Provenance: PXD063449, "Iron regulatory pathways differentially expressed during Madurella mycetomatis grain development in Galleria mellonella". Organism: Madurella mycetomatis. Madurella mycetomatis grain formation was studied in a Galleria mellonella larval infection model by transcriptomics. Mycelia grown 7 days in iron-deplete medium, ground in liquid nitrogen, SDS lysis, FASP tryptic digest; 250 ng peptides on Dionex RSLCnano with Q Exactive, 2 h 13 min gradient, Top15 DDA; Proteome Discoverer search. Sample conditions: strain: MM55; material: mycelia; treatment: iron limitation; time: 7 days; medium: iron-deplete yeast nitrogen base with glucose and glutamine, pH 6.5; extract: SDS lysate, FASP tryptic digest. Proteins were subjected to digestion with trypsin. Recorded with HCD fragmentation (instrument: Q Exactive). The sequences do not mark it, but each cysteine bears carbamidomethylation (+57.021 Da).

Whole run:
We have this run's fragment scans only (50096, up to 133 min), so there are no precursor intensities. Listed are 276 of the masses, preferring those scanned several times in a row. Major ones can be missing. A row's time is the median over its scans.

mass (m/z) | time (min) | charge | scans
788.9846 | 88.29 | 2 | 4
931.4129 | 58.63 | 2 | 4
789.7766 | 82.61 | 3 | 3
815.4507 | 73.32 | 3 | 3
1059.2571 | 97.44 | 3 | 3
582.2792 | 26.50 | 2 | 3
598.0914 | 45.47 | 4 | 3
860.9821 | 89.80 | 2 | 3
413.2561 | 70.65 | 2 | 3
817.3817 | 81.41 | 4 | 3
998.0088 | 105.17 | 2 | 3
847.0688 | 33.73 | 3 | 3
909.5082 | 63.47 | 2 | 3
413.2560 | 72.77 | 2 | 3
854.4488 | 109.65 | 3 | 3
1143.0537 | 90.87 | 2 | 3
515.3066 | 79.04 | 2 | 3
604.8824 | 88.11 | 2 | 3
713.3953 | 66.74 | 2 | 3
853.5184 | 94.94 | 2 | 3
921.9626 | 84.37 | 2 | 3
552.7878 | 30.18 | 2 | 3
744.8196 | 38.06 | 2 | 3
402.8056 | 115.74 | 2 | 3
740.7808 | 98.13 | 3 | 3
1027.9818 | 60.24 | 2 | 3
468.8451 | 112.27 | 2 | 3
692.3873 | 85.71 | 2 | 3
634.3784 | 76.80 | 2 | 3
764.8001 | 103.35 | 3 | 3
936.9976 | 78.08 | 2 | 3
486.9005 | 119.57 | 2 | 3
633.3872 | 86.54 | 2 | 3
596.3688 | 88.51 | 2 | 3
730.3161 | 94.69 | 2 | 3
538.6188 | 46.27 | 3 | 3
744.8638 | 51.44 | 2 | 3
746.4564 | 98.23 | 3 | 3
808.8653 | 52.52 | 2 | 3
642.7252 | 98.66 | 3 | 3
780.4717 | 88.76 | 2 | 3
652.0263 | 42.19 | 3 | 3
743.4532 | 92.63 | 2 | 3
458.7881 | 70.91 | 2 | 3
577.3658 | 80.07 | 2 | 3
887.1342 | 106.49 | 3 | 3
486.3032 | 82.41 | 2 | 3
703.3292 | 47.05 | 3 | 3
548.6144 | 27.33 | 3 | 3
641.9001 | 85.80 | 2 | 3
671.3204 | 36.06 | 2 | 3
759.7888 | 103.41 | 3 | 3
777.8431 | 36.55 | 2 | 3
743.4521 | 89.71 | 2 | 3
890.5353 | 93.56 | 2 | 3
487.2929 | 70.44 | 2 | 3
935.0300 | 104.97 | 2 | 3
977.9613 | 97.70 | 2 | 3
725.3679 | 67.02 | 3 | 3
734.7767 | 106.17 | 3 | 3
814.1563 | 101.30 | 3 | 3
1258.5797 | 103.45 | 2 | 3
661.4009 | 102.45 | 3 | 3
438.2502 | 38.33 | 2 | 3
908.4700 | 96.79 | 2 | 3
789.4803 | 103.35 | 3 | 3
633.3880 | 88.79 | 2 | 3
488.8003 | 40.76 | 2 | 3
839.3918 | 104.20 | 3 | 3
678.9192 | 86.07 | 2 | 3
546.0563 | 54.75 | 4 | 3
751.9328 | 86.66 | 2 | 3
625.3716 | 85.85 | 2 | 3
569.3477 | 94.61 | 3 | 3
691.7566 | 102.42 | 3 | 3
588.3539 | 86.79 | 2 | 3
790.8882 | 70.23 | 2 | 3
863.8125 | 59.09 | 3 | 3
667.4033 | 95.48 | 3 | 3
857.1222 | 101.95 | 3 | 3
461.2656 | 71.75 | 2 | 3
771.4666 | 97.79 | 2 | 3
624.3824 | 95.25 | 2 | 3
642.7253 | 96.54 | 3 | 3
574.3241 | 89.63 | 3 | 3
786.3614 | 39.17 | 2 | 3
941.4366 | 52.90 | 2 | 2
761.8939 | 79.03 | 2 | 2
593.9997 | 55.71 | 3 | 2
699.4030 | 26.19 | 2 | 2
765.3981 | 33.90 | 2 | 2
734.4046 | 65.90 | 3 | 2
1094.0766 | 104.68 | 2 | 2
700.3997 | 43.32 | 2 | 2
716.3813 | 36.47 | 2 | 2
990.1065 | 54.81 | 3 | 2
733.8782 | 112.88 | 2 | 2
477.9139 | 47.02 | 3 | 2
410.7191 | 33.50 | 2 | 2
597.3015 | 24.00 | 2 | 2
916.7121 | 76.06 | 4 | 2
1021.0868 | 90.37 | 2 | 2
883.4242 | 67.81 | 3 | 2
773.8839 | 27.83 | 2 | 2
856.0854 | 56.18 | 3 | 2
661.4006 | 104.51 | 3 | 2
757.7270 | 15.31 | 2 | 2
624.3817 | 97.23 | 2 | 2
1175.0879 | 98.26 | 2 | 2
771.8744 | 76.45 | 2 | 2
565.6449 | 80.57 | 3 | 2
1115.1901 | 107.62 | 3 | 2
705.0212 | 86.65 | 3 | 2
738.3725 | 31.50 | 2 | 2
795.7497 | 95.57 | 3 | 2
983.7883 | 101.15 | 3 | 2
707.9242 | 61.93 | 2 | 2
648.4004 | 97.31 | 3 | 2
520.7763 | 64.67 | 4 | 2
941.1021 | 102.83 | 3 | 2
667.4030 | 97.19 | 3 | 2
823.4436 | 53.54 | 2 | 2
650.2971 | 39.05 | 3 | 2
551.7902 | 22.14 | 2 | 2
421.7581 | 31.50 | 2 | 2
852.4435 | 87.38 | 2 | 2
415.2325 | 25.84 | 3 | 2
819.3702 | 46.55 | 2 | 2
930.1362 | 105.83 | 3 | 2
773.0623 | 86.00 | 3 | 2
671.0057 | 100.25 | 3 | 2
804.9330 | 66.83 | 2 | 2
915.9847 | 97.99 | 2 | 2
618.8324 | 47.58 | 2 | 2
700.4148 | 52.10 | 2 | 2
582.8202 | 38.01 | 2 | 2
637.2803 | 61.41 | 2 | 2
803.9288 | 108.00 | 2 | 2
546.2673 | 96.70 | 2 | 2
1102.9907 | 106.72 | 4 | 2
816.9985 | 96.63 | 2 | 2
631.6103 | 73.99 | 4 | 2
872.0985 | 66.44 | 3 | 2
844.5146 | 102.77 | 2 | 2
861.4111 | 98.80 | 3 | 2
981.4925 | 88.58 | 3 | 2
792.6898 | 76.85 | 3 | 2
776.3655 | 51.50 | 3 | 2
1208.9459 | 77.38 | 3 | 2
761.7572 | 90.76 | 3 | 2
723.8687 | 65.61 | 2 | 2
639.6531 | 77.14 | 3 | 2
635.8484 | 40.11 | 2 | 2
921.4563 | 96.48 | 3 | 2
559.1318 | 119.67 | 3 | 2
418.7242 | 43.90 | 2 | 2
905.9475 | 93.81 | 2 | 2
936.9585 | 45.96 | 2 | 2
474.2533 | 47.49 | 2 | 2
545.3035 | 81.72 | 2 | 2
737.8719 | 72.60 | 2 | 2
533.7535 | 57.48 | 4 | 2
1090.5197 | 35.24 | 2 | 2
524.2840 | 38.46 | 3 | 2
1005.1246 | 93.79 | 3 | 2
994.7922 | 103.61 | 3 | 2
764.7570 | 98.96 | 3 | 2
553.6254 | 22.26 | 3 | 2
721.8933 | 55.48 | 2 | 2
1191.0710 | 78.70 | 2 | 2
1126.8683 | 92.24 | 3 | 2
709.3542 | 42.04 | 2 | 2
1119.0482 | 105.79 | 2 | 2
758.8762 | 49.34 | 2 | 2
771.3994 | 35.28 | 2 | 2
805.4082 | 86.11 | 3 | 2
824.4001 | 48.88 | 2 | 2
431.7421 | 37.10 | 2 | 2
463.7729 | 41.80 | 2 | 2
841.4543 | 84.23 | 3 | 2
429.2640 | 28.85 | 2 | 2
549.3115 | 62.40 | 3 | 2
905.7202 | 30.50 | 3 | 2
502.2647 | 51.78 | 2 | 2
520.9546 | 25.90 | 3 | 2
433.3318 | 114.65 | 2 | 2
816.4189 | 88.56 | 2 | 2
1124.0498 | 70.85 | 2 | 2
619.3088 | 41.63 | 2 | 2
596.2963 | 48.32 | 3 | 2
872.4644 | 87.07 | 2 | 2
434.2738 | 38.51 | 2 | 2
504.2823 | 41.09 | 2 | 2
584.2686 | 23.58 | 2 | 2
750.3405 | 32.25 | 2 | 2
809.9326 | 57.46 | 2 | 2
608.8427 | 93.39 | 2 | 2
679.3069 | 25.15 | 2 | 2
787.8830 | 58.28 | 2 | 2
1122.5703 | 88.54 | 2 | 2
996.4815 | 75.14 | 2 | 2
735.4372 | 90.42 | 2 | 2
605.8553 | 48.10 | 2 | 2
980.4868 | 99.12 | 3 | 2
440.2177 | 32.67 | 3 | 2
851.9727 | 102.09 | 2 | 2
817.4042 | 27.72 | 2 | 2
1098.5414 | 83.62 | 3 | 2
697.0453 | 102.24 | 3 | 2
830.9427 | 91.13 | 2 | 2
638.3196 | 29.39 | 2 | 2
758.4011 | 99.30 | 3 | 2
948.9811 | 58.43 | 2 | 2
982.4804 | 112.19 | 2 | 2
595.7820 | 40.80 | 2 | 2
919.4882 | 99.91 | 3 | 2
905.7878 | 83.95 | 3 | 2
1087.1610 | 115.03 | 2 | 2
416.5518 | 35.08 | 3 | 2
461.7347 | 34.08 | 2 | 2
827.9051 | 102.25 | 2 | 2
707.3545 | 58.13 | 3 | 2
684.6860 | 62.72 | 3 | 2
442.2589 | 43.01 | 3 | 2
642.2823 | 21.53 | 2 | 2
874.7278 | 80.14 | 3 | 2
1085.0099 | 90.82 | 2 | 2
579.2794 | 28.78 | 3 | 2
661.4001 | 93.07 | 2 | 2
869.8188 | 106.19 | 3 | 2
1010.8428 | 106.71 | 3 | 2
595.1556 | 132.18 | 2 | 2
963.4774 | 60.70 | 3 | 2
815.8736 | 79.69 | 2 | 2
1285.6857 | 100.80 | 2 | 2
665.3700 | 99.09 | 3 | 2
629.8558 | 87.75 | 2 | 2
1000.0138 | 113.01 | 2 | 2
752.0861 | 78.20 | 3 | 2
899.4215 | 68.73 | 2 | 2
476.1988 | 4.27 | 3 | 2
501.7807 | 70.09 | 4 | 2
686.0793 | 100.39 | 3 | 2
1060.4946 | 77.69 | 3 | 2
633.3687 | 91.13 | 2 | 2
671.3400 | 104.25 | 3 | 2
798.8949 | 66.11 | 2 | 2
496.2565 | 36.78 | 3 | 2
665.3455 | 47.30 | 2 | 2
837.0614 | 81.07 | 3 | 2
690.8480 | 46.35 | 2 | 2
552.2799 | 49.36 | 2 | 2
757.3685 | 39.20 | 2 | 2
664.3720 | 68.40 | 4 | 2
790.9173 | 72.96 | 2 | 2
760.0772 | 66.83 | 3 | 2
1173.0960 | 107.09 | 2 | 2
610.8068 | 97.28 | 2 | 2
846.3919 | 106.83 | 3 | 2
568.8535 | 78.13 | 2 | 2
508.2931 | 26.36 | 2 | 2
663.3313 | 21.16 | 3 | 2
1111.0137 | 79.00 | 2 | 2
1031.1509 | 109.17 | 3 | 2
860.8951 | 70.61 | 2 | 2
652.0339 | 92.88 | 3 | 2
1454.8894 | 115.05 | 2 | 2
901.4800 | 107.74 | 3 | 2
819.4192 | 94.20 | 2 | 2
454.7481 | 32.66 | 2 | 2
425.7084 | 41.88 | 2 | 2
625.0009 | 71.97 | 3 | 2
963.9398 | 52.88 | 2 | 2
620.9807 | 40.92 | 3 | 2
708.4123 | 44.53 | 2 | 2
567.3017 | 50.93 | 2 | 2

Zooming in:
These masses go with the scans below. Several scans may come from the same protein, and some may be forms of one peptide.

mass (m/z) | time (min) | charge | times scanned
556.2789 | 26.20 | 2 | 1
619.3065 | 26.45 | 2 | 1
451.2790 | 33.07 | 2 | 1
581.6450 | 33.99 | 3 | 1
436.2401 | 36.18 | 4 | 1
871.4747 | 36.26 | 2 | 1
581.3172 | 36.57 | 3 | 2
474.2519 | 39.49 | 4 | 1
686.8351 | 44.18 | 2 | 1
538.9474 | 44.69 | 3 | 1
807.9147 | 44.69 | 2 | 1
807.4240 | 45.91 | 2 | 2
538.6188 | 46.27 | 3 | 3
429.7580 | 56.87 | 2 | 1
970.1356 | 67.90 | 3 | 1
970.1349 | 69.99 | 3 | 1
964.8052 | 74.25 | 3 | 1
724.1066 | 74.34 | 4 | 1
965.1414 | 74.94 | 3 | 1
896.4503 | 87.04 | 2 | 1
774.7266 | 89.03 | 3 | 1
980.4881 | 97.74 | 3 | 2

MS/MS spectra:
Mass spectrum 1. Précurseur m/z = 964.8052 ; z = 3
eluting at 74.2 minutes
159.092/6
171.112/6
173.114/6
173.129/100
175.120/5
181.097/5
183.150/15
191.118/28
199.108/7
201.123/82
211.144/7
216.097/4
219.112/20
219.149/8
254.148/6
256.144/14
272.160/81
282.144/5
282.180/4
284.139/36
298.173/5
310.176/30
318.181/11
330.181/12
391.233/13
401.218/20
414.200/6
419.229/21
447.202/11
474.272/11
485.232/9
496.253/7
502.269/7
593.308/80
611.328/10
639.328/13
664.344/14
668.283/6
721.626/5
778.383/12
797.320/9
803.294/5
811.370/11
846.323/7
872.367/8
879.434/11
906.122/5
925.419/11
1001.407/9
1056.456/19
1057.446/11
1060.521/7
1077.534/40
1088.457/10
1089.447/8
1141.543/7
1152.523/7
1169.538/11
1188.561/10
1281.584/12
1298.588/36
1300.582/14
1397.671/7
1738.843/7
Plausible peptides: {"TVAFVPISGFHGDNMLEPTTNAPWYK": "probable"}
Source protein: Elongation factor 1-alpha (A0A6B9ESN0)
Peak labels:
* 173.129 = a2+
* 201.123 = b2+
* 272.160 = b3+
* 593.308 = y4+
* 1077.534 = y9+
* 284.139 = internal PW
* 310.176 = y2+
* 191.118 = internal AF-CO
* 419.229 = b4+
* 219.112 = internal AF
* 401.218 = b4-H2O+
* 183.150 = internal PI-CO
* 664.344 = y5+
* 256.144 = internal PW-CO
* 391.233 = a4+
* 639.328 = internal PISGFH
* 778.383 = y6+
* 318.181 = internal VAF
* 879.434 = y7+
* 447.202 = internal PWY
* 1188.561 = y10-H2O+
* 485.232 = internal PTTNA
* 199.108 = internal PT
* 496.253 = y3+
* 1141.543 = b22-H2O++
* 211.144 = internal PI
* 159.092 = imm W
* 171.112 = internal VA
* 254.148 = b3-H2O+
* 414.200 = internal PTTN
* 181.097 = internal PT-H2O
* 298.173 = internal PIS
* 216.097 = internal TN

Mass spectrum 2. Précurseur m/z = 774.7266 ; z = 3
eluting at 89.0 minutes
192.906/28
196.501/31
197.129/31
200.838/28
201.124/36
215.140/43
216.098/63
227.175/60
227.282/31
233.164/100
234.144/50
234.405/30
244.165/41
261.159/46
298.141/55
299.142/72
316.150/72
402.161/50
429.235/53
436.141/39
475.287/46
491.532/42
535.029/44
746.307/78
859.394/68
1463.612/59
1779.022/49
Plausible peptides: {"SQADCAILIIAAGTGEFEAGISK": "probable"}
Source protein: Elongation factor 1-alpha (A0A6B9ESN0)
Peak labels:
* 746.307 = b7+
* 859.394 = b8+
* 216.098 = b2+
* 234.144 = y2+
* 402.161 = b4+
* 475.287 = y5+

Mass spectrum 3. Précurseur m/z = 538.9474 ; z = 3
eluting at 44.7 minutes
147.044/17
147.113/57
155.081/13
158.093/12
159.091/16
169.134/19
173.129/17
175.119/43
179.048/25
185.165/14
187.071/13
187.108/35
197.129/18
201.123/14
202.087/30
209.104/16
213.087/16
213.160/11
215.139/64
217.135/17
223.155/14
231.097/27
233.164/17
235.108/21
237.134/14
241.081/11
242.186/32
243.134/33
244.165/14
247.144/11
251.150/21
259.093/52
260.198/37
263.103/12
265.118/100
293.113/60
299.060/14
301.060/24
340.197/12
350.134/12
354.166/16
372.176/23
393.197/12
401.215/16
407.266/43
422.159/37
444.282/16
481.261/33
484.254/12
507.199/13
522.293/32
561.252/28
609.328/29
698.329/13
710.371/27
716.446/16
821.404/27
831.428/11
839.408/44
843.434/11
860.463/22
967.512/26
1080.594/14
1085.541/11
Plausible peptides: {"YEEIIKETSN[Deamidated]FIK": "secure"}
Source protein: Elongation factor 1-alpha (A0A6B9ESN0)
Peak labels:
* 265.118 = a2+
* 293.113 = b2+
* 147.113 = y1+
* 839.408 = y7+
* 407.266 = y3+
* 260.198 = y2+
* 422.159 = b3+
* 242.186 = y2-H2O+
* 522.293 = y4+
* 609.328 = y5+
* 710.371 = y6+
* 821.404 = y7-H2O+
* 967.512 = y8+
* 372.176 = internal EEI
* 354.166 = internal EEI-H2O
* 1080.594 = y9+
* 350.134 = internal SN[Deamidated]F
* 484.254 = y8++

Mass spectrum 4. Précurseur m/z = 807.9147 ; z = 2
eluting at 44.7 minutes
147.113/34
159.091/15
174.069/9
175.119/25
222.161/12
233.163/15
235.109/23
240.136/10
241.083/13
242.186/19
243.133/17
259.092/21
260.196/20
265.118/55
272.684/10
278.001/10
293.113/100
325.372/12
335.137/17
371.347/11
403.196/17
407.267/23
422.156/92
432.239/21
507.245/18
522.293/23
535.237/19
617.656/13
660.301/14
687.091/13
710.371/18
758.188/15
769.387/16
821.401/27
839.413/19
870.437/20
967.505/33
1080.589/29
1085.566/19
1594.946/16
The same neutral mass as scan 3, in a different charge state and at about the same time. The peaks in common include scan 3's y1+, y2+, y3+, y4+, y6+, y7+, y8+ and y9+.
Plausible peptides: {"YEEIIKETSN[Deamidated]FIK": "secure"}
Source protein: Elongation factor 1-alpha (A0A6B9ESN0)
Peak labels:
* 293.113 = b2+
* 422.156 = b3+
* 265.118 = a2+
* 147.113 = y1+
* 967.505 = y8+
* 1080.589 = y9+
* 821.401 = y7-H2O+
* 407.267 = y3+
* 522.293 = y4+
* 259.092 = internal EE
* 260.196 = y2+
* 242.186 = y2-H2O+
* 839.413 = y7+
* 535.237 = b4+
* 710.371 = y6+
* 507.245 = a4+
* 243.133 = internal EI
* 241.083 = internal EE-H2O

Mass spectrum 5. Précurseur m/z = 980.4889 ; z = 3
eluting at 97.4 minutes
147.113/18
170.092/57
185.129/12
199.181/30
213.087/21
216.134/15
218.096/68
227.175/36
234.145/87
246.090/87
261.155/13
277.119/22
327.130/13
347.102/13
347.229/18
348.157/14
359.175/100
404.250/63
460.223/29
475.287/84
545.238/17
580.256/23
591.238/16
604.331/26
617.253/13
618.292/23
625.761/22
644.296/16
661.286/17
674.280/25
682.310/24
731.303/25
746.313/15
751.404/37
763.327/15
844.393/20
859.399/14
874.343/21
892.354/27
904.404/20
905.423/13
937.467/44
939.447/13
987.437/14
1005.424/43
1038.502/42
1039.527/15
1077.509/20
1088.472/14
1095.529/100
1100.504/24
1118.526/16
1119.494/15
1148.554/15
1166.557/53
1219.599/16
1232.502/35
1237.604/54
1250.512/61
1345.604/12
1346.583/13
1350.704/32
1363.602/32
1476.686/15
Against scan 2, this peptide measures about 617.29 Da heavier. The peaks in common include scan 2's y2+ and y5+. Moved by the same mass: scan 2's b7+ to 1363.602 (b13+ here), b8+ to 1476.686 (b14+ here).
Plausible peptides: {"NMITGTSQADCAILIIAAGTGEFEAGISK": "secure"}
Source protein: Elongation factor 1-alpha (A0A6B9ESN0)
Peak labels:
* 359.175 = b3+
* 1095.529 = y11+
* 246.090 = b2+
* 234.145 = y2+
* 475.287 = y5+
* 218.096 = a2+
* 404.250 = y4+
* 1250.512 = b12+
* 1237.604 = y13+
* 1166.557 = y12+
* 937.467 = y9+
* 1038.502 = y10+
* 751.404 = y7+
* 227.175 = internal IL
* 1232.502 = b12-H2O+
* 1363.602 = b13+
* 1350.704 = y14+
* 199.181 = internal IL-CO
* 460.223 = b4+
* 604.331 = y6+
* 618.292 = b6+
* 277.119 = internal EF
* 1077.509 = y11-H2O+
* 347.229 = y3+
* 147.113 = y1+
* 1219.599 = y13-H2O+
* 216.134 = y2-H2O+
* 1148.554 = y12-H2O+
* 1476.686 = b14+
* 348.157 = internal FEA
* 1346.583 = b13-NH3+
* 347.102 = internal ADC
* 185.129 = internal AI

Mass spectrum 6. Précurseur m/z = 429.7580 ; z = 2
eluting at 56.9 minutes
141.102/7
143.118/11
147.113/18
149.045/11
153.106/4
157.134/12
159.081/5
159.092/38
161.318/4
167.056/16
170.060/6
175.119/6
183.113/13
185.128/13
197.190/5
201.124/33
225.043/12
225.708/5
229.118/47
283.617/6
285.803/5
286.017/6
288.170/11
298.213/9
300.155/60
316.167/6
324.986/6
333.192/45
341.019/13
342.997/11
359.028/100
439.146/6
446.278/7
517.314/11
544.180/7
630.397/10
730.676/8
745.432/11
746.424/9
Plausible peptides: {"IDIALWK": "secure"}
Source protein: Elongation factor 1-alpha (A0A6B9ESN0)
Peak labels:
* 300.155 = internal DIA
* 229.118 = b2+
* 333.192 = y2+
* 159.092 = imm W
* 201.124 = a2+
* 147.113 = y1+
* 745.432 = y6+
* 517.314 = y4+
* 630.397 = y5+
* 298.213 = internal IAL
* 446.278 = y3+
* 316.167 = y2-NH3+

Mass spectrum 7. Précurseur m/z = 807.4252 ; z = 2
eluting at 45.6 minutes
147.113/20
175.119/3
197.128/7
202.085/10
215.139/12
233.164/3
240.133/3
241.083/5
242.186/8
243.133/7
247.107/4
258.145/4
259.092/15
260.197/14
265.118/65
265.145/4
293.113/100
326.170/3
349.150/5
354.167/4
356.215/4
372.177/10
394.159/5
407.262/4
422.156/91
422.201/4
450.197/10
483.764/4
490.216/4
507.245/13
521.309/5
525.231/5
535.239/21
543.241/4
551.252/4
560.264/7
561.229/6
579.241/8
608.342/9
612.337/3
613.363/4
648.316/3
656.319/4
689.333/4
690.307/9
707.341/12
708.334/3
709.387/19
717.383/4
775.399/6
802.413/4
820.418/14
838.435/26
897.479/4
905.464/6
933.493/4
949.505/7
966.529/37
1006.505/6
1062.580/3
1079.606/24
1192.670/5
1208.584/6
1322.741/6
Compared with scan 4, this peptide measures about 0.98 Da lighter. Recurring here: that scan's b2+, b3+, b4+, y1+, y2+ and y3+. Shifted by that mass: scan 4's y4+ to 521.309, y6+ to 709.387, y7+ to 838.435, y8+ to 966.529, y9+ to 1079.606.
Plausible peptides: {"YEEIIKETSNFIK": "secure"}
Source protein: Elongation factor 1-alpha (A0A6B9ESN0)
Peak labels:
* 293.113 = b2+
* 422.156 = b3+
* 265.118 = a2+
* 966.529 = y8+
* 838.435 = y7+
* 1079.606 = y9+
* 535.239 = b4+
* 147.113 = y1+
* 709.387 = y6+
* 259.092 = internal EE
* 820.418 = y7-H2O+
* 260.197 = y2+
* 507.245 = a4+
* 215.139 = internal EI-CO
* 450.197 = internal TSNF
* 372.177 = internal EEI
* 608.342 = y5+
* 242.186 = y2-H2O+
* 243.133 = internal EI
* 949.505 = y8-NH3+
* 905.464 = b7+
* 1006.505 = b8+
* 349.150 = internal SNF
* 1192.670 = y10+
* 521.309 = y4+
* 394.159 = a3+
* 241.083 = internal EE-H2O
* 717.383 = y12-NH3++
* 483.764 = y8++
* 354.167 = internal EEI-H2O
* 407.262 = y3+
* 258.145 = internal KE
* 356.215 = internal EII
* 648.316 = b5+
* 1062.580 = y9-NH3+
* 240.133 = internal KE-H2O

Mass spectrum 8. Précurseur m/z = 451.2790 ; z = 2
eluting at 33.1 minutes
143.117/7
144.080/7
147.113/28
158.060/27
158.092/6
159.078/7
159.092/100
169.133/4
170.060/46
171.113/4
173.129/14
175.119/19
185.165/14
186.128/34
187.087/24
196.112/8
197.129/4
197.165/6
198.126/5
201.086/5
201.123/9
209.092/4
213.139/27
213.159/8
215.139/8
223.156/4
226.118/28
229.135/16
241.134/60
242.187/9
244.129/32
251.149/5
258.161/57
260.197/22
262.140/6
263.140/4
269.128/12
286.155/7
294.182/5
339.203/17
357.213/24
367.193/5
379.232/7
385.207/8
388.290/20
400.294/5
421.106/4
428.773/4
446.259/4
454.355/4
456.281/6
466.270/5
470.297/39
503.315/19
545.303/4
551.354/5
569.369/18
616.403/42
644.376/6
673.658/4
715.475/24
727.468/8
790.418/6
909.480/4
Plausible peptides: {"WVLDKLK": "secure"}
Source protein: Elongation factor 1-alpha (A0A6B9ESN0)
Peak labels:
* 159.092 = imm W
* 258.161 = a2+
* 616.403 = y5+
* 470.297 = internal LDKL
* 147.113 = y1+
* 357.213 = internal LDK
* 715.475 = y6+
* 260.197 = y2+
* 388.290 = y3+
* 503.315 = y4+
* 242.187 = y2-H2O+
* 286.155 = b2+
* 456.281 = internal VLDK

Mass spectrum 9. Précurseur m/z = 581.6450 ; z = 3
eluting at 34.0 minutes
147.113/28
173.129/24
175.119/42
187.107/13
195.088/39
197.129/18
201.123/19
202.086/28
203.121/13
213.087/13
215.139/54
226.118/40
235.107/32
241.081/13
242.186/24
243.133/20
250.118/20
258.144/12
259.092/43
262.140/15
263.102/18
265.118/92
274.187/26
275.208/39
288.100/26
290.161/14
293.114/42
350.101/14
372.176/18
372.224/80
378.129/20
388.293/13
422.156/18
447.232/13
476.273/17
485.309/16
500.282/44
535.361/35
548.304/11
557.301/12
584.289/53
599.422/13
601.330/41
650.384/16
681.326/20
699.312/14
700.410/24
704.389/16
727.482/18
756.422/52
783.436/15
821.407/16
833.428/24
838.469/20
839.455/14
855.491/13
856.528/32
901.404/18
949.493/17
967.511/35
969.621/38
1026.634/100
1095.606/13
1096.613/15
Relative to scan 3, this peptide measures about 128.09 Da heavier. The peaks in common include scan 3's b2+, b3+ and y1+. Moved by the same mass: that scan's y2+ to 388.293 (y3+ here), y3+ to 535.361 (y4+ here), y4+ to 650.384 (y5+ here), y6+ to 838.469 (y7+ here), y7+ to 967.511 (y8+ here).
Plausible peptides: {"YEEIIKETSN[Deamidated]FIKK": "secure"}
Source protein: Elongation factor 1-alpha (A0A6B9ESN0)
Peak labels:
* 265.118 = a2+
* 293.114 = b2+
* 275.208 = y2+
* 535.361 = y4+
* 967.511 = y8+
* 147.113 = y1+
* 838.469 = y7+
* 422.156 = b3+
* 372.176 = internal EEI
* 949.493 = y8-H2O+
* 650.384 = y5+
* 1096.613 = y9+ isotope
* 388.293 = y3+
* 1095.606 = y9+
* 548.304 = y9++

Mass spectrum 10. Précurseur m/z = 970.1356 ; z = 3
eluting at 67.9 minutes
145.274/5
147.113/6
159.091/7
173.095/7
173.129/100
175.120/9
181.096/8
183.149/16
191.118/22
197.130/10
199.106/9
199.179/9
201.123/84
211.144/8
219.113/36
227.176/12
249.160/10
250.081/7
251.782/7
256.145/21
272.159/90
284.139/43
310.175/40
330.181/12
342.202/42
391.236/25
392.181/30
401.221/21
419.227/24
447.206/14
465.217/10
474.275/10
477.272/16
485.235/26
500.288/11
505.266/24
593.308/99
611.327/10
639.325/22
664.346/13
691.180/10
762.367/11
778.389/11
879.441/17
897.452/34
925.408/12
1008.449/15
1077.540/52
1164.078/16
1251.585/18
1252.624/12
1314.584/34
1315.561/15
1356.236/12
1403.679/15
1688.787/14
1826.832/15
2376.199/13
Against scan 1, this peptide measures about 15.99 Da heavier. The peaks in common include that scan's b3+, b4+, y2+, y4+, y5+, y6+, y7+ and y9+.
Plausible peptides: {"TVAFVPISGFHGDNM[Oxidation]LEPTTNAPWYK": "probable"}
Source protein: Elongation factor 1-alpha (A0A6B9ESN0)
Peak labels:
* 173.129 = a2+
* 593.308 = y4+
* 272.159 = b3+
* 201.123 = b2+
* 1077.540 = y9+
* 284.139 = internal PW
* 310.175 = y2+
* 219.113 = internal AF
* 485.235 = internal PTTNA
* 391.236 = a4+
* 419.227 = b4+
* 639.325 = internal PISGFH
* 191.118 = internal AF-CO
* 401.221 = b4-H2O+
* 256.145 = internal PW-CO
* 879.441 = y7+
* 183.149 = internal PI-CO
* 447.206 = internal PWY
* 1688.787 = y15-CH4SO+
* 664.346 = y5+
* 500.288 = b5-H2O+
* 778.389 = y6+
* 197.130 = internal VP
* 199.106 = internal PT
* 211.144 = internal PI
* 181.096 = internal PT-H2O
* 159.091 = imm W
* 147.113 = y1+

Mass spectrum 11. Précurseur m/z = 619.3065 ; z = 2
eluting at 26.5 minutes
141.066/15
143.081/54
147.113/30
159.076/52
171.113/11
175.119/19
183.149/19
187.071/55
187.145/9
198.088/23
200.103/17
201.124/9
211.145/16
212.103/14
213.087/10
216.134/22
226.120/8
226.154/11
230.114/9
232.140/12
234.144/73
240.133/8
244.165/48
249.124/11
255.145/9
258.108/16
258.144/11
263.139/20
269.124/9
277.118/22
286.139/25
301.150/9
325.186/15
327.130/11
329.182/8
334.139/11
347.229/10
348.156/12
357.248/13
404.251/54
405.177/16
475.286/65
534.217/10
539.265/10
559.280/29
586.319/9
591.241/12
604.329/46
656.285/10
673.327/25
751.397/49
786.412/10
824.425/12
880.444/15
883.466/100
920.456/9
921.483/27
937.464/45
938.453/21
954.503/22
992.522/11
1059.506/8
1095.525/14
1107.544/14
Compared with scan 5, the neutral mass is about 1701.85 Da lighter. Shared peaks include scan 5's y2+, y3+, y4+, y5+, y6+, y7+, y9+ and y11+.
Plausible peptides: {"AAGTGEFEAGISK": "secure"}
Source protein: Elongation factor 1-alpha (A0A6B9ESN0)
Peak labels:
* 234.144 = y2+
* 475.286 = y5+
* 143.081 = b2+
* 404.251 = y4+
* 751.397 = y7+
* 604.329 = y6+
* 937.464 = y9+
* 147.113 = y1+
* 216.134 = y2-H2O+
* 200.103 = b3+
* 405.177 = internal FEAG
* 258.108 = internal EAG
* 880.444 = y8+
* 1095.525 = y11+
* 212.103 = internal AGT-H2O
* 348.156 = internal FEA
* 334.139 = internal GEF
* 258.144 = internal GIS
* 539.265 = y11-H2O++
* 347.229 = y3+
* 301.150 = b4+
* 230.114 = internal AGT
* 586.319 = y6-H2O+
* 329.182 = internal AGIS
* 240.133 = internal GIS-H2O

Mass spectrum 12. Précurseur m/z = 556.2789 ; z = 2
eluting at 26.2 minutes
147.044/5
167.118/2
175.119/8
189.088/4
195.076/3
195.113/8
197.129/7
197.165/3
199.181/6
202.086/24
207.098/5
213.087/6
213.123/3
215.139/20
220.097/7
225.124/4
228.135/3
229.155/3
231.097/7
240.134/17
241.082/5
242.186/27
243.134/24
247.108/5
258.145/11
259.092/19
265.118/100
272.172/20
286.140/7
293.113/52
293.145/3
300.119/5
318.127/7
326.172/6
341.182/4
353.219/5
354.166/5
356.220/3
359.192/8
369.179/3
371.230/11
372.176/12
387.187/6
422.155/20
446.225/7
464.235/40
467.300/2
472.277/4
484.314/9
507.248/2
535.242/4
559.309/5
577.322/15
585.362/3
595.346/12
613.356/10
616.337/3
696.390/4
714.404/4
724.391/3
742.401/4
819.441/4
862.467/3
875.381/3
Relative to scan 7, the neutral mass is about 502.29 Da lighter. The peaks in common include scan 7's b2+, b3+ and b4+. Moved by the same mass: that scan's y6+ to 207.098 (y2+ here), y8+ to 464.235 (y4+ here), y9+ to 577.322 (y5+ here).
Plausible peptides: {"YEEIIKETS": "secure"}
Source protein: Elongation factor 1-alpha (A0A6B9ESN0)
Peak labels:
* 265.118 = a2+
* 293.113 = b2+
* 464.235 = y4+
* 242.186 = internal IK
* 243.134 = internal EI
* 215.139 = internal EI-CO
* 422.155 = b3+
* 259.092 = internal EE
* 240.134 = internal KE-H2O
* 577.322 = y5+
* 372.176 = internal EEI
* 371.230 = internal IKE
* 258.145 = internal KE
* 484.314 = internal EIIK
* 359.192 = internal KET
* 231.097 = internal ET
* 318.127 = y3-H2O+
* 446.225 = y4-H2O+
* 213.087 = internal ET-H2O
* 241.082 = internal EE-H2O
* 354.166 = internal EEI-H2O
* 559.309 = y5-H2O+
* 353.219 = internal IKE-H2O
* 207.098 = y2+
* 341.182 = internal KET-H2O
* 535.242 = b4+
* 819.441 = y7+
* 225.124 = internal EI-H2O
* 189.088 = y2-H2O+
* 472.277 = internal IKET
* 356.220 = internal EII
* 507.248 = a4+

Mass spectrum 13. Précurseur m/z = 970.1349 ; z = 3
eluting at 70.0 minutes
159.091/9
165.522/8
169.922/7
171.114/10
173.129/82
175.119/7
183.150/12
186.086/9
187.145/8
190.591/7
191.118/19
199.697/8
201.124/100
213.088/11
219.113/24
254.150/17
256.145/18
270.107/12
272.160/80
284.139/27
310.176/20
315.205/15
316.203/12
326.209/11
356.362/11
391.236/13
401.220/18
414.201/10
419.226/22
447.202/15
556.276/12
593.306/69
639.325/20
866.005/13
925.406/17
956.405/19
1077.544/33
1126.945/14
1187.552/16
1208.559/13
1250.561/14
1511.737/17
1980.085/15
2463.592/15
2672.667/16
Same precursor as scan 10, but 2 min later. The peaks in common include that scan's b2+, b3+, b4+, y2+, y4+ and y9+.
Plausible peptides: {"TVAFVPISGFHGDNM[Oxidation]LEPTTNAPWYK": "uncertain"}
Source protein: Elongation factor 1-alpha (A0A6B9ESN0), if the peptide is right
Peak labels:
* 201.124 = b2+
* 173.129 = a2+
* 272.160 = b3+
* 593.306 = y4+
* 1077.544 = y9+
* 284.139 = internal PW
* 219.113 = internal AF
* 419.226 = b4+
* 310.176 = y2+
* 639.325 = internal PISGFH
* 191.118 = internal AF-CO
* 401.220 = b4-H2O+
* 256.145 = internal PW-CO
* 254.150 = b3-H2O+
* 1187.552 = y21-NH3++
* 447.202 = internal PWY
* 391.236 = a4+
* 414.201 = internal PTTN
* 171.114 = internal VA
* 159.091 = imm W
* 186.086 = internal NA

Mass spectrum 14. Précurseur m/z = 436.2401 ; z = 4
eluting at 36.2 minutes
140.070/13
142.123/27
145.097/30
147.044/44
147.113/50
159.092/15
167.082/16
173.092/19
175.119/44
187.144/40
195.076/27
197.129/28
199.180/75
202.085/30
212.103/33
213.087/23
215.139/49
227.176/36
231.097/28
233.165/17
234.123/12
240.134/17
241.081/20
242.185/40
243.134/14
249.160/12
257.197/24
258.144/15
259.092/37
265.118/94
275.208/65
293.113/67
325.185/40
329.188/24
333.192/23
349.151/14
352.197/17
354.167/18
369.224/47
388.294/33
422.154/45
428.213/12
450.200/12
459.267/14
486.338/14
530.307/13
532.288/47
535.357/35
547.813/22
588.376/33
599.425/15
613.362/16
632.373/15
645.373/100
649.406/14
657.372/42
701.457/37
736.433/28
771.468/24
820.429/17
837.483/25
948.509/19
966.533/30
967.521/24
Against scan 9, the neutral mass is about 0.98 Da lighter. Recurring here: scan 9's b2+, b3+, y1+, y2+, y3+ and y4+. Moved by the same mass, divided by the ion's charge: that scan's y5+ to 649.406, y7+ to 837.483, y8+ to 966.533, y9++ to 547.813.
Plausible peptides: {"YEEIIKETSNFIKK": "secure"}
Source protein: Elongation factor 1-alpha (A0A6B9ESN0)
Peak labels:
* 265.118 = a2+
* 293.113 = b2+
* 275.208 = y2+
* 147.113 = y1+
* 422.154 = b3+
* 535.357 = y4+
* 388.294 = y3+
* 966.533 = y8+
* 736.433 = y6+
* 837.483 = y7+
* 257.197 = y2-H2O+
* 547.813 = y9++
* 948.509 = y8-H2O+
* 632.373 = y5-NH3+
* 649.406 = y5+
* 349.151 = internal SNF
* 450.200 = internal TSNF

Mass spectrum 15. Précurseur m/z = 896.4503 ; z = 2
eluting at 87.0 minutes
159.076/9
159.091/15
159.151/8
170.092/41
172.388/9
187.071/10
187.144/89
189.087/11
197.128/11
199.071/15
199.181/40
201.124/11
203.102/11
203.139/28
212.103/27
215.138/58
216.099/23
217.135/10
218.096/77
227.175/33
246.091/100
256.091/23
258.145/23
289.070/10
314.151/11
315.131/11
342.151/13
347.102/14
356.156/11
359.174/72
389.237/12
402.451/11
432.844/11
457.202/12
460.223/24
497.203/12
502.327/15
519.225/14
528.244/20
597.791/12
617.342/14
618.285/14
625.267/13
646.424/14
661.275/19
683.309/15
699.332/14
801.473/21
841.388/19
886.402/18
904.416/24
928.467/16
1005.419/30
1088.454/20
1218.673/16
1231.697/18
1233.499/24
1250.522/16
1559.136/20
Relative to scan 5, this peptide measures about 1147.56 Da lighter. The peaks in common include that scan's b2+, b3+, b4+, b6+ and b12+. Moved by the same mass: that scan's y14+ to 203.139 (y2+ here).
Plausible peptides: {"NMITGTSQADCAILIIA": "favoured"}
Source protein: Elongation factor 1-alpha (A0A6B9ESN0), if the peptide is right
Peak labels:
* 246.091 = b2+
* 218.096 = a2+
* 359.174 = b3+
* 203.139 = y2+
* 904.416 = b9+
* 1233.499 = b12-NH3+
* 460.223 = b4+
* 886.402 = b9-H2O+
* 1250.522 = b12+
* 618.285 = b6+
* 347.102 = internal ADC
* 342.151 = b3-NH3+
* 315.131 = internal QAD

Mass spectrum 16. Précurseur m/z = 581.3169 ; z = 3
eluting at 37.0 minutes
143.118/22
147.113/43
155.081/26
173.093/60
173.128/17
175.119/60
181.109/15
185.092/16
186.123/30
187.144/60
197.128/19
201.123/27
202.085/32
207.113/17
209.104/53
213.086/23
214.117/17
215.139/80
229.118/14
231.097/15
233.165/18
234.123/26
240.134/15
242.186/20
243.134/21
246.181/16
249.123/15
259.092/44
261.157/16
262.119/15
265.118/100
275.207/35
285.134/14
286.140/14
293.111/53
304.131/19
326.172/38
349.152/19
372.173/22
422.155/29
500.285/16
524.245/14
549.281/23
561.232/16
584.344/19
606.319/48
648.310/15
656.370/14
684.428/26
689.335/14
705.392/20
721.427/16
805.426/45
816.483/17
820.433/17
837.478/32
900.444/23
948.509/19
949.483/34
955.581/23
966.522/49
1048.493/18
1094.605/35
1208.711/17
Same neutral mass as scan 14, in a different charge state. Shared peaks include scan 14's b2+, b3+, y1+, y2+, y7+ and y8+.
Plausible peptides: {"YEEIIKETSNFIKK": "secure"}
Source protein: Elongation factor 1-alpha (A0A6B9ESN0)
Peak labels:
* 265.118 = a2+
* 293.111 = b2+
* 966.522 = y8+
* 147.113 = y1+
* 275.207 = y2+
* 1094.605 = y9+
* 949.483 = y8-NH3+
* 837.478 = y7+
* 422.155 = b3+
* 372.173 = internal EEI
* 349.152 = internal SNF
* 948.509 = y8-H2O+

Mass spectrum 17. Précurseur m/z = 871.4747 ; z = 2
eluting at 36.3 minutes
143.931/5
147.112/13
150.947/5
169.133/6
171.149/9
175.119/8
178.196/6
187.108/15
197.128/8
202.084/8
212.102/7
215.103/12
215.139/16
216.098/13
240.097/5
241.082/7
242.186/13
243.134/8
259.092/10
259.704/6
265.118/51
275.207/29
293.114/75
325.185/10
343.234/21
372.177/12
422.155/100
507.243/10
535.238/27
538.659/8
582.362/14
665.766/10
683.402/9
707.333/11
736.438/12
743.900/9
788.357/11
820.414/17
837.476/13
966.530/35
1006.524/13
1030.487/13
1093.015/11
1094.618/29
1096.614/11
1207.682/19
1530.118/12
The same neutral mass as scan 14, in a different charge state and at about the same time. The peaks in common include that scan's b2+, b3+, y1+, y2+, y6+, y7+ and y8+.
Plausible peptides: {"YEEIIKETSNFIKK": "secure"}
Source protein: Elongation factor 1-alpha (A0A6B9ESN0)
Peak labels:
* 422.155 = b3+
* 293.114 = b2+
* 265.118 = a2+
* 966.530 = y8+
* 275.207 = y2+
* 1094.618 = y9+
* 535.238 = b4+
* 1207.682 = y10+
* 215.139 = internal EI-CO
* 242.186 = internal IK
* 837.476 = y7+
* 147.112 = y1+
* 1006.524 = b8+
* 736.438 = y6+
* 372.177 = internal EEI
* 507.243 = a4+
* 259.092 = internal EE
* 202.084 = internal SN
* 243.134 = internal EI
* 241.082 = internal EE-H2O

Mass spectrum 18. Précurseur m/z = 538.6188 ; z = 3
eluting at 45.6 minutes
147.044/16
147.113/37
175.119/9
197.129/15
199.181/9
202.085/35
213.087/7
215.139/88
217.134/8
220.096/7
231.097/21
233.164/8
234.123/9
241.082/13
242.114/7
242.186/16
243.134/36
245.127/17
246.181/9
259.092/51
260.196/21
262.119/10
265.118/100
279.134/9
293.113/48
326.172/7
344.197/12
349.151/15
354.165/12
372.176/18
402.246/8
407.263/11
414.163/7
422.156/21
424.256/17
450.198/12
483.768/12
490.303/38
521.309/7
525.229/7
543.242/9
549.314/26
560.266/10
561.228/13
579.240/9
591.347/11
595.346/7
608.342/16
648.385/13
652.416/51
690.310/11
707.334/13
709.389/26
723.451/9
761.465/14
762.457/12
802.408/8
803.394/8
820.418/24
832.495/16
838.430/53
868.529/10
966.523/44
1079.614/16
Same neutral mass as scan 7, in a different charge state and at about the same time. Shared peaks include that scan's y3+, y4+, y5+, y6+, y7+, y8+, y8++ and y9+.
Plausible peptides: {"YEEIIKETSNFIK": "secure"}
Source protein: Elongation factor 1-alpha (A0A6B9ESN0)
Peak labels:
* 265.118 = a2+
* 838.430 = y7+
* 293.113 = b2+
* 966.523 = y8+
* 147.113 = y1+
* 709.389 = y6+
* 820.418 = y7-H2O+
* 260.196 = y2+
* 422.156 = b3+
* 372.176 = internal EEI
* 1079.614 = y9+
* 608.342 = y5+
* 242.186 = y2-H2O+
* 349.151 = internal SNF
* 354.165 = internal EEI-H2O
* 450.198 = internal TSNF
* 483.768 = y8++
* 407.263 = y3+
* 521.309 = y4+
Probably mixed in: EGELVFGVAR (2+, m/z 538.79): y1+ 175.119, y4+ 402.246, y5+ 549.314, y6+ 648.385, y7+ 761.465

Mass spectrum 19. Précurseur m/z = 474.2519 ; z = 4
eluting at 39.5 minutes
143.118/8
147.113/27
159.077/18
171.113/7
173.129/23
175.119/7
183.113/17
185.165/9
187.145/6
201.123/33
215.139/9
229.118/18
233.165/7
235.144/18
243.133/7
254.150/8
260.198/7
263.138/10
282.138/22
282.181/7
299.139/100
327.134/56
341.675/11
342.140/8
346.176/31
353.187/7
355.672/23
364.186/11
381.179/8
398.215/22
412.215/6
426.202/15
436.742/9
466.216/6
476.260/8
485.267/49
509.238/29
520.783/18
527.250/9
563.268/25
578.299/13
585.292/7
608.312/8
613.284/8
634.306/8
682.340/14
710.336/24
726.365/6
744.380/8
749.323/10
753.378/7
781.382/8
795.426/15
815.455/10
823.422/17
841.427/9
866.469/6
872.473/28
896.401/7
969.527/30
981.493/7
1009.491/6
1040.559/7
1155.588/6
Plausible peptides: {"YYVTVIDAPGHRDFIK": "secure"}
Source protein: Elongation factor 1-alpha (A0A6B9ESN0)
Peak labels:
* 299.139 = a2+
* 327.134 = b2+
* 485.267 = y8++
* 201.123 = internal VT
* 346.176 = internal YVT-H2O
* 969.527 = y8+
* 509.238 = b4-H2O+
* 872.473 = y7+
* 147.113 = y1+
* 563.268 = internal PGHRD
* 710.336 = internal PGHRDF
* 173.129 = internal VT-CO
* 235.144 = internal YV-CO
* 229.118 = internal ID
* 520.783 = y9++
* 183.113 = internal VT-H2O
* 426.202 = b3+
* 578.299 = y10++
* 364.186 = internal YVT
* 263.138 = internal YV
* 815.455 = y6+
* 527.250 = b4+
* 436.742 = y7++
* 476.260 = y8-H2O++
* 608.312 = b5-H2O+
* 1040.559 = y9+
* 260.198 = y2+
* 1155.588 = y10+
* 466.216 = internal GHRD

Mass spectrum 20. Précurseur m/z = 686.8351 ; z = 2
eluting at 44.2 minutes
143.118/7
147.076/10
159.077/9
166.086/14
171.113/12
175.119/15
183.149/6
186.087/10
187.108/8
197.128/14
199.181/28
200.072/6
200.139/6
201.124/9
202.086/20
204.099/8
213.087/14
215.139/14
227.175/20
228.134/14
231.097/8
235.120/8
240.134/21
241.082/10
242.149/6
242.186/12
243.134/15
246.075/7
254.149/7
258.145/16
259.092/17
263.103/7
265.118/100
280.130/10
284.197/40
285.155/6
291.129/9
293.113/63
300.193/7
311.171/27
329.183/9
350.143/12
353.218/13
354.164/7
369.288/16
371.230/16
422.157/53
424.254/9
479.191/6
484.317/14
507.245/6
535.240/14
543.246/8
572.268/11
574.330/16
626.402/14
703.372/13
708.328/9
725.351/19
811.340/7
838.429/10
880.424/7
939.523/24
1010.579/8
Against scan 18, the neutral mass is about 241.18 Da lighter. The peaks in common include that scan's b2+ and b3+. Moved by the same mass: that scan's y3+ to 166.086 (y1+ here), y4+ to 280.130 (y2+ here), y8+ to 725.351 (y6+ here), y9+ to 838.429 (y7+ here).
Plausible peptides: {"YEEIIKETSNF": "secure"}
Source protein: Elongation factor 1-alpha (A0A6B9ESN0)
Peak labels:
* 265.118 = a2+
* 293.113 = b2+
* 422.157 = b3+
* 725.351 = y6+
* 371.230 = internal IKE
* 484.317 = internal EIIK
* 166.086 = y1+
* 535.240 = b4+
* 353.218 = internal IKE-H2O
* 838.429 = y7+
* 280.130 = y2+
* 263.103 = y2-NH3+
* 507.245 = a4+

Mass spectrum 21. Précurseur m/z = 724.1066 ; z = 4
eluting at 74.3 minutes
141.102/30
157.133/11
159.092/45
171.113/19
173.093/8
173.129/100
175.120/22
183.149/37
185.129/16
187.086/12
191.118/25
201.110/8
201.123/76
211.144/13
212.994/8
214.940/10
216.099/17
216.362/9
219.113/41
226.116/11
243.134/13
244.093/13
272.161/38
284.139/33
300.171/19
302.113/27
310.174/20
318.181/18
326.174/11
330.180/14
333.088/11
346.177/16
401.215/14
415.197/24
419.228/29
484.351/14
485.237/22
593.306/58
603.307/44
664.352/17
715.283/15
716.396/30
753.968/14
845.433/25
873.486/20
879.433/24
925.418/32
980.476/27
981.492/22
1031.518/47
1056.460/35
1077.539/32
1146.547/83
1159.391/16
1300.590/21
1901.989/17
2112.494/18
Plausible peptides: {"TVAFVPISGFHGDNMLEPTTNAPWYK selected as M+1": "probable"}
Source protein: Elongation factor 1-alpha (A0A6B9ESN0)
Peak labels:
* 173.129 = a2+
* 201.123 = b2+
* 593.306 = y4+
* 159.092 = imm W
* 272.161 = b3+
* 1077.539 = y9+
* 419.228 = b4+
* 980.476 = y8+
* 879.433 = y7+
* 485.237 = internal PTTNA
* 310.174 = y2+
* 318.181 = internal VAF
* 664.352 = y5+
* 401.215 = b4-H2O+

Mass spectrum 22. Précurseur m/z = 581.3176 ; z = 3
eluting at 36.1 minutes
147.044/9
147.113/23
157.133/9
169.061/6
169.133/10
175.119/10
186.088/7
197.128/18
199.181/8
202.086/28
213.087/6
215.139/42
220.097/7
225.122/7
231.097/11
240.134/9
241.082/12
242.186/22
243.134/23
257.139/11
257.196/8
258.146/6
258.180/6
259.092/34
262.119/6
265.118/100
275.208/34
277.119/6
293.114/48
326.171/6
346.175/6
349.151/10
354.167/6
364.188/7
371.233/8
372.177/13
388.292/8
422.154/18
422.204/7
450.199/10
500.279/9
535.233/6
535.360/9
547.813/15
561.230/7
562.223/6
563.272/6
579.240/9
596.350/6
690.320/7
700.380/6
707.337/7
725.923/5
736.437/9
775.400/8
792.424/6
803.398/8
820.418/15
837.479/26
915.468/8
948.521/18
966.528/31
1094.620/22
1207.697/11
The same neutral mass as scan 14, in a different charge state and at about the same time. Shared peaks include that scan's y1+, y2+, y3+, y4+, y6+, y7+, y8+ and y9++.
Plausible peptides: {"YEEIIKETSNFIKK": "secure"}
Source protein: Elongation factor 1-alpha (A0A6B9ESN0)
Peak labels:
* 265.118 = a2+
* 293.114 = b2+
* 215.139 = internal EI-CO
* 259.092 = internal EE
* 275.208 = y2+
* 966.528 = y8+
* 837.479 = y7+
* 243.134 = internal EI
* 147.113 = y1+
* 1094.620 = y9+
* 242.186 = internal IK
* 422.154 = b3+
* 948.521 = y8-H2O+
* 547.813 = y9++
* 372.177 = internal EEI
* 241.082 = internal EE-H2O
* 231.097 = internal ET
* 1207.697 = y10+
* 450.199 = internal TSNF
* 349.151 = internal SNF
* 240.134 = internal KE-H2O
* 736.437 = y6+
* 535.360 = y4+
* 257.196 = y2-H2O+
* 388.292 = y3+
* 225.122 = internal EI-H2O
* 213.087 = internal ET-H2O
* 262.119 = internal NF
* 354.167 = internal EEI-H2O
* 258.180 = y2-NH3+
* 535.233 = b4+
* 258.146 = internal KE

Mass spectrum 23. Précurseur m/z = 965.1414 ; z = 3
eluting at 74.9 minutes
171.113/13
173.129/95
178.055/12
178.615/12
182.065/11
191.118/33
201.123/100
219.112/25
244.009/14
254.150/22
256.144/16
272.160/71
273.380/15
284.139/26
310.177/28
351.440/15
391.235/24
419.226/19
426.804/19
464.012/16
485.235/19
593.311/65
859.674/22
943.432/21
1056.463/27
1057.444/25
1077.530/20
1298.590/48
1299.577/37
Plausible peptides: {"TVAFVPISGFHGDNMLEPTTNAPWYK selected as M+1": "uncertain"}
Source protein: Elongation factor 1-alpha (A0A6B9ESN0), if the peptide is right
Peak labels:
* 201.123 = b2+
* 173.129 = a2+
* 272.160 = b3+
* 593.311 = y4+
* 191.118 = internal AF-CO
* 310.177 = y2+
* 284.139 = internal PW
* 219.112 = internal AF
* 391.235 = a4+
* 254.150 = b3-H2O+
* 1077.530 = y9+
* 419.226 = b4+
* 485.235 = internal PTTNA
* 256.144 = internal PW-CO
* 171.113 = internal VA

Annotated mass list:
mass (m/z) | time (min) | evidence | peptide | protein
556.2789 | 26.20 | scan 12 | YEEIIKETS | Elongation factor 1-alpha (A0A6B9ESN0)
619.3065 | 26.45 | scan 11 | AAGTGEFEAGISK | Elongation factor 1-alpha (A0A6B9ESN0)
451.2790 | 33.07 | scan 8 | WVLDKLK | Elongation factor 1-alpha (A0A6B9ESN0)
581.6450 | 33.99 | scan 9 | YEEIIKETSN[Deamidated]FIKK | Elongation factor 1-alpha (A0A6B9ESN0)
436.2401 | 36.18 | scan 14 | YEEIIKETSNFIKK | Elongation factor 1-alpha (A0A6B9ESN0)
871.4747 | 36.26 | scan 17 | YEEIIKETSNFIKK | Elongation factor 1-alpha (A0A6B9ESN0)
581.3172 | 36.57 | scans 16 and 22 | YEEIIKETSNFIKK | Elongation factor 1-alpha (A0A6B9ESN0)
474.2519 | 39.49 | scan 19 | YYVTVIDAPGHRDFIK | Elongation factor 1-alpha (A0A6B9ESN0)
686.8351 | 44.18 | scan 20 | YEEIIKETSNF | Elongation factor 1-alpha (A0A6B9ESN0)
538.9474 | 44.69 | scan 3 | YEEIIKETSN[Deamidated]FIK | Elongation factor 1-alpha (A0A6B9ESN0)
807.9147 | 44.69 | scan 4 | YEEIIKETSN[Deamidated]FIK | Elongation factor 1-alpha (A0A6B9ESN0)
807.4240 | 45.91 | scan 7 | YEEIIKETSNFIK | Elongation factor 1-alpha (A0A6B9ESN0)
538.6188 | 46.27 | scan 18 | YEEIIKETSNFIK | Elongation factor 1-alpha (A0A6B9ESN0)
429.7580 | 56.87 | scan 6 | IDIALWK | Elongation factor 1-alpha (A0A6B9ESN0)
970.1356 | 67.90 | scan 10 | TVAFVPISGFHGDNM[Oxidation]LEPTTNAPWYK | Elongation factor 1-alpha (A0A6B9ESN0)
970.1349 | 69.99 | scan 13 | TVAFVPISGFHGDNM[Oxidation]LEPTTNAPWYK (uncertain) | Elongation factor 1-alpha (A0A6B9ESN0), if the peptide is right
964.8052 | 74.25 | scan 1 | TVAFVPISGFHGDNMLEPTTNAPWYK | Elongation factor 1-alpha (A0A6B9ESN0)
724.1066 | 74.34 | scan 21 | TVAFVPISGFHGDNMLEPTTNAPWYK selected as M+1 | Elongation factor 1-alpha (A0A6B9ESN0)
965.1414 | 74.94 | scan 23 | TVAFVPISGFHGDNMLEPTTNAPWYK selected as M+1 (uncertain) | Elongation factor 1-alpha (A0A6B9ESN0), if the peptide is right
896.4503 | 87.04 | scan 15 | NMITGTSQADCAILIIA (uncertain) | Elongation factor 1-alpha (A0A6B9ESN0), if the peptide is right
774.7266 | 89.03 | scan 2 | SQADCAILIIAAGTGEFEAGISK | Elongation factor 1-alpha (A0A6B9ESN0)
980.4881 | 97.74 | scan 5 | NMITGTSQADCAILIIAAGTGEFEAGISK | Elongation factor 1-alpha (A0A6B9ESN0)

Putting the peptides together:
- Scans 1, 2, 3, 4, 5, 6, 7, 8, 9, 10, 11, 12, 14, 16, 17, 18, 19, 20, 21 and 22: 11 peptides of Elongation factor 1-alpha (A0A6B9ESN0). These scans cover residues 14-20, 29-35, 41-85, 121-134 and 141-166 of its 367 residues. Scans 13, 15 and 23 may belong here too.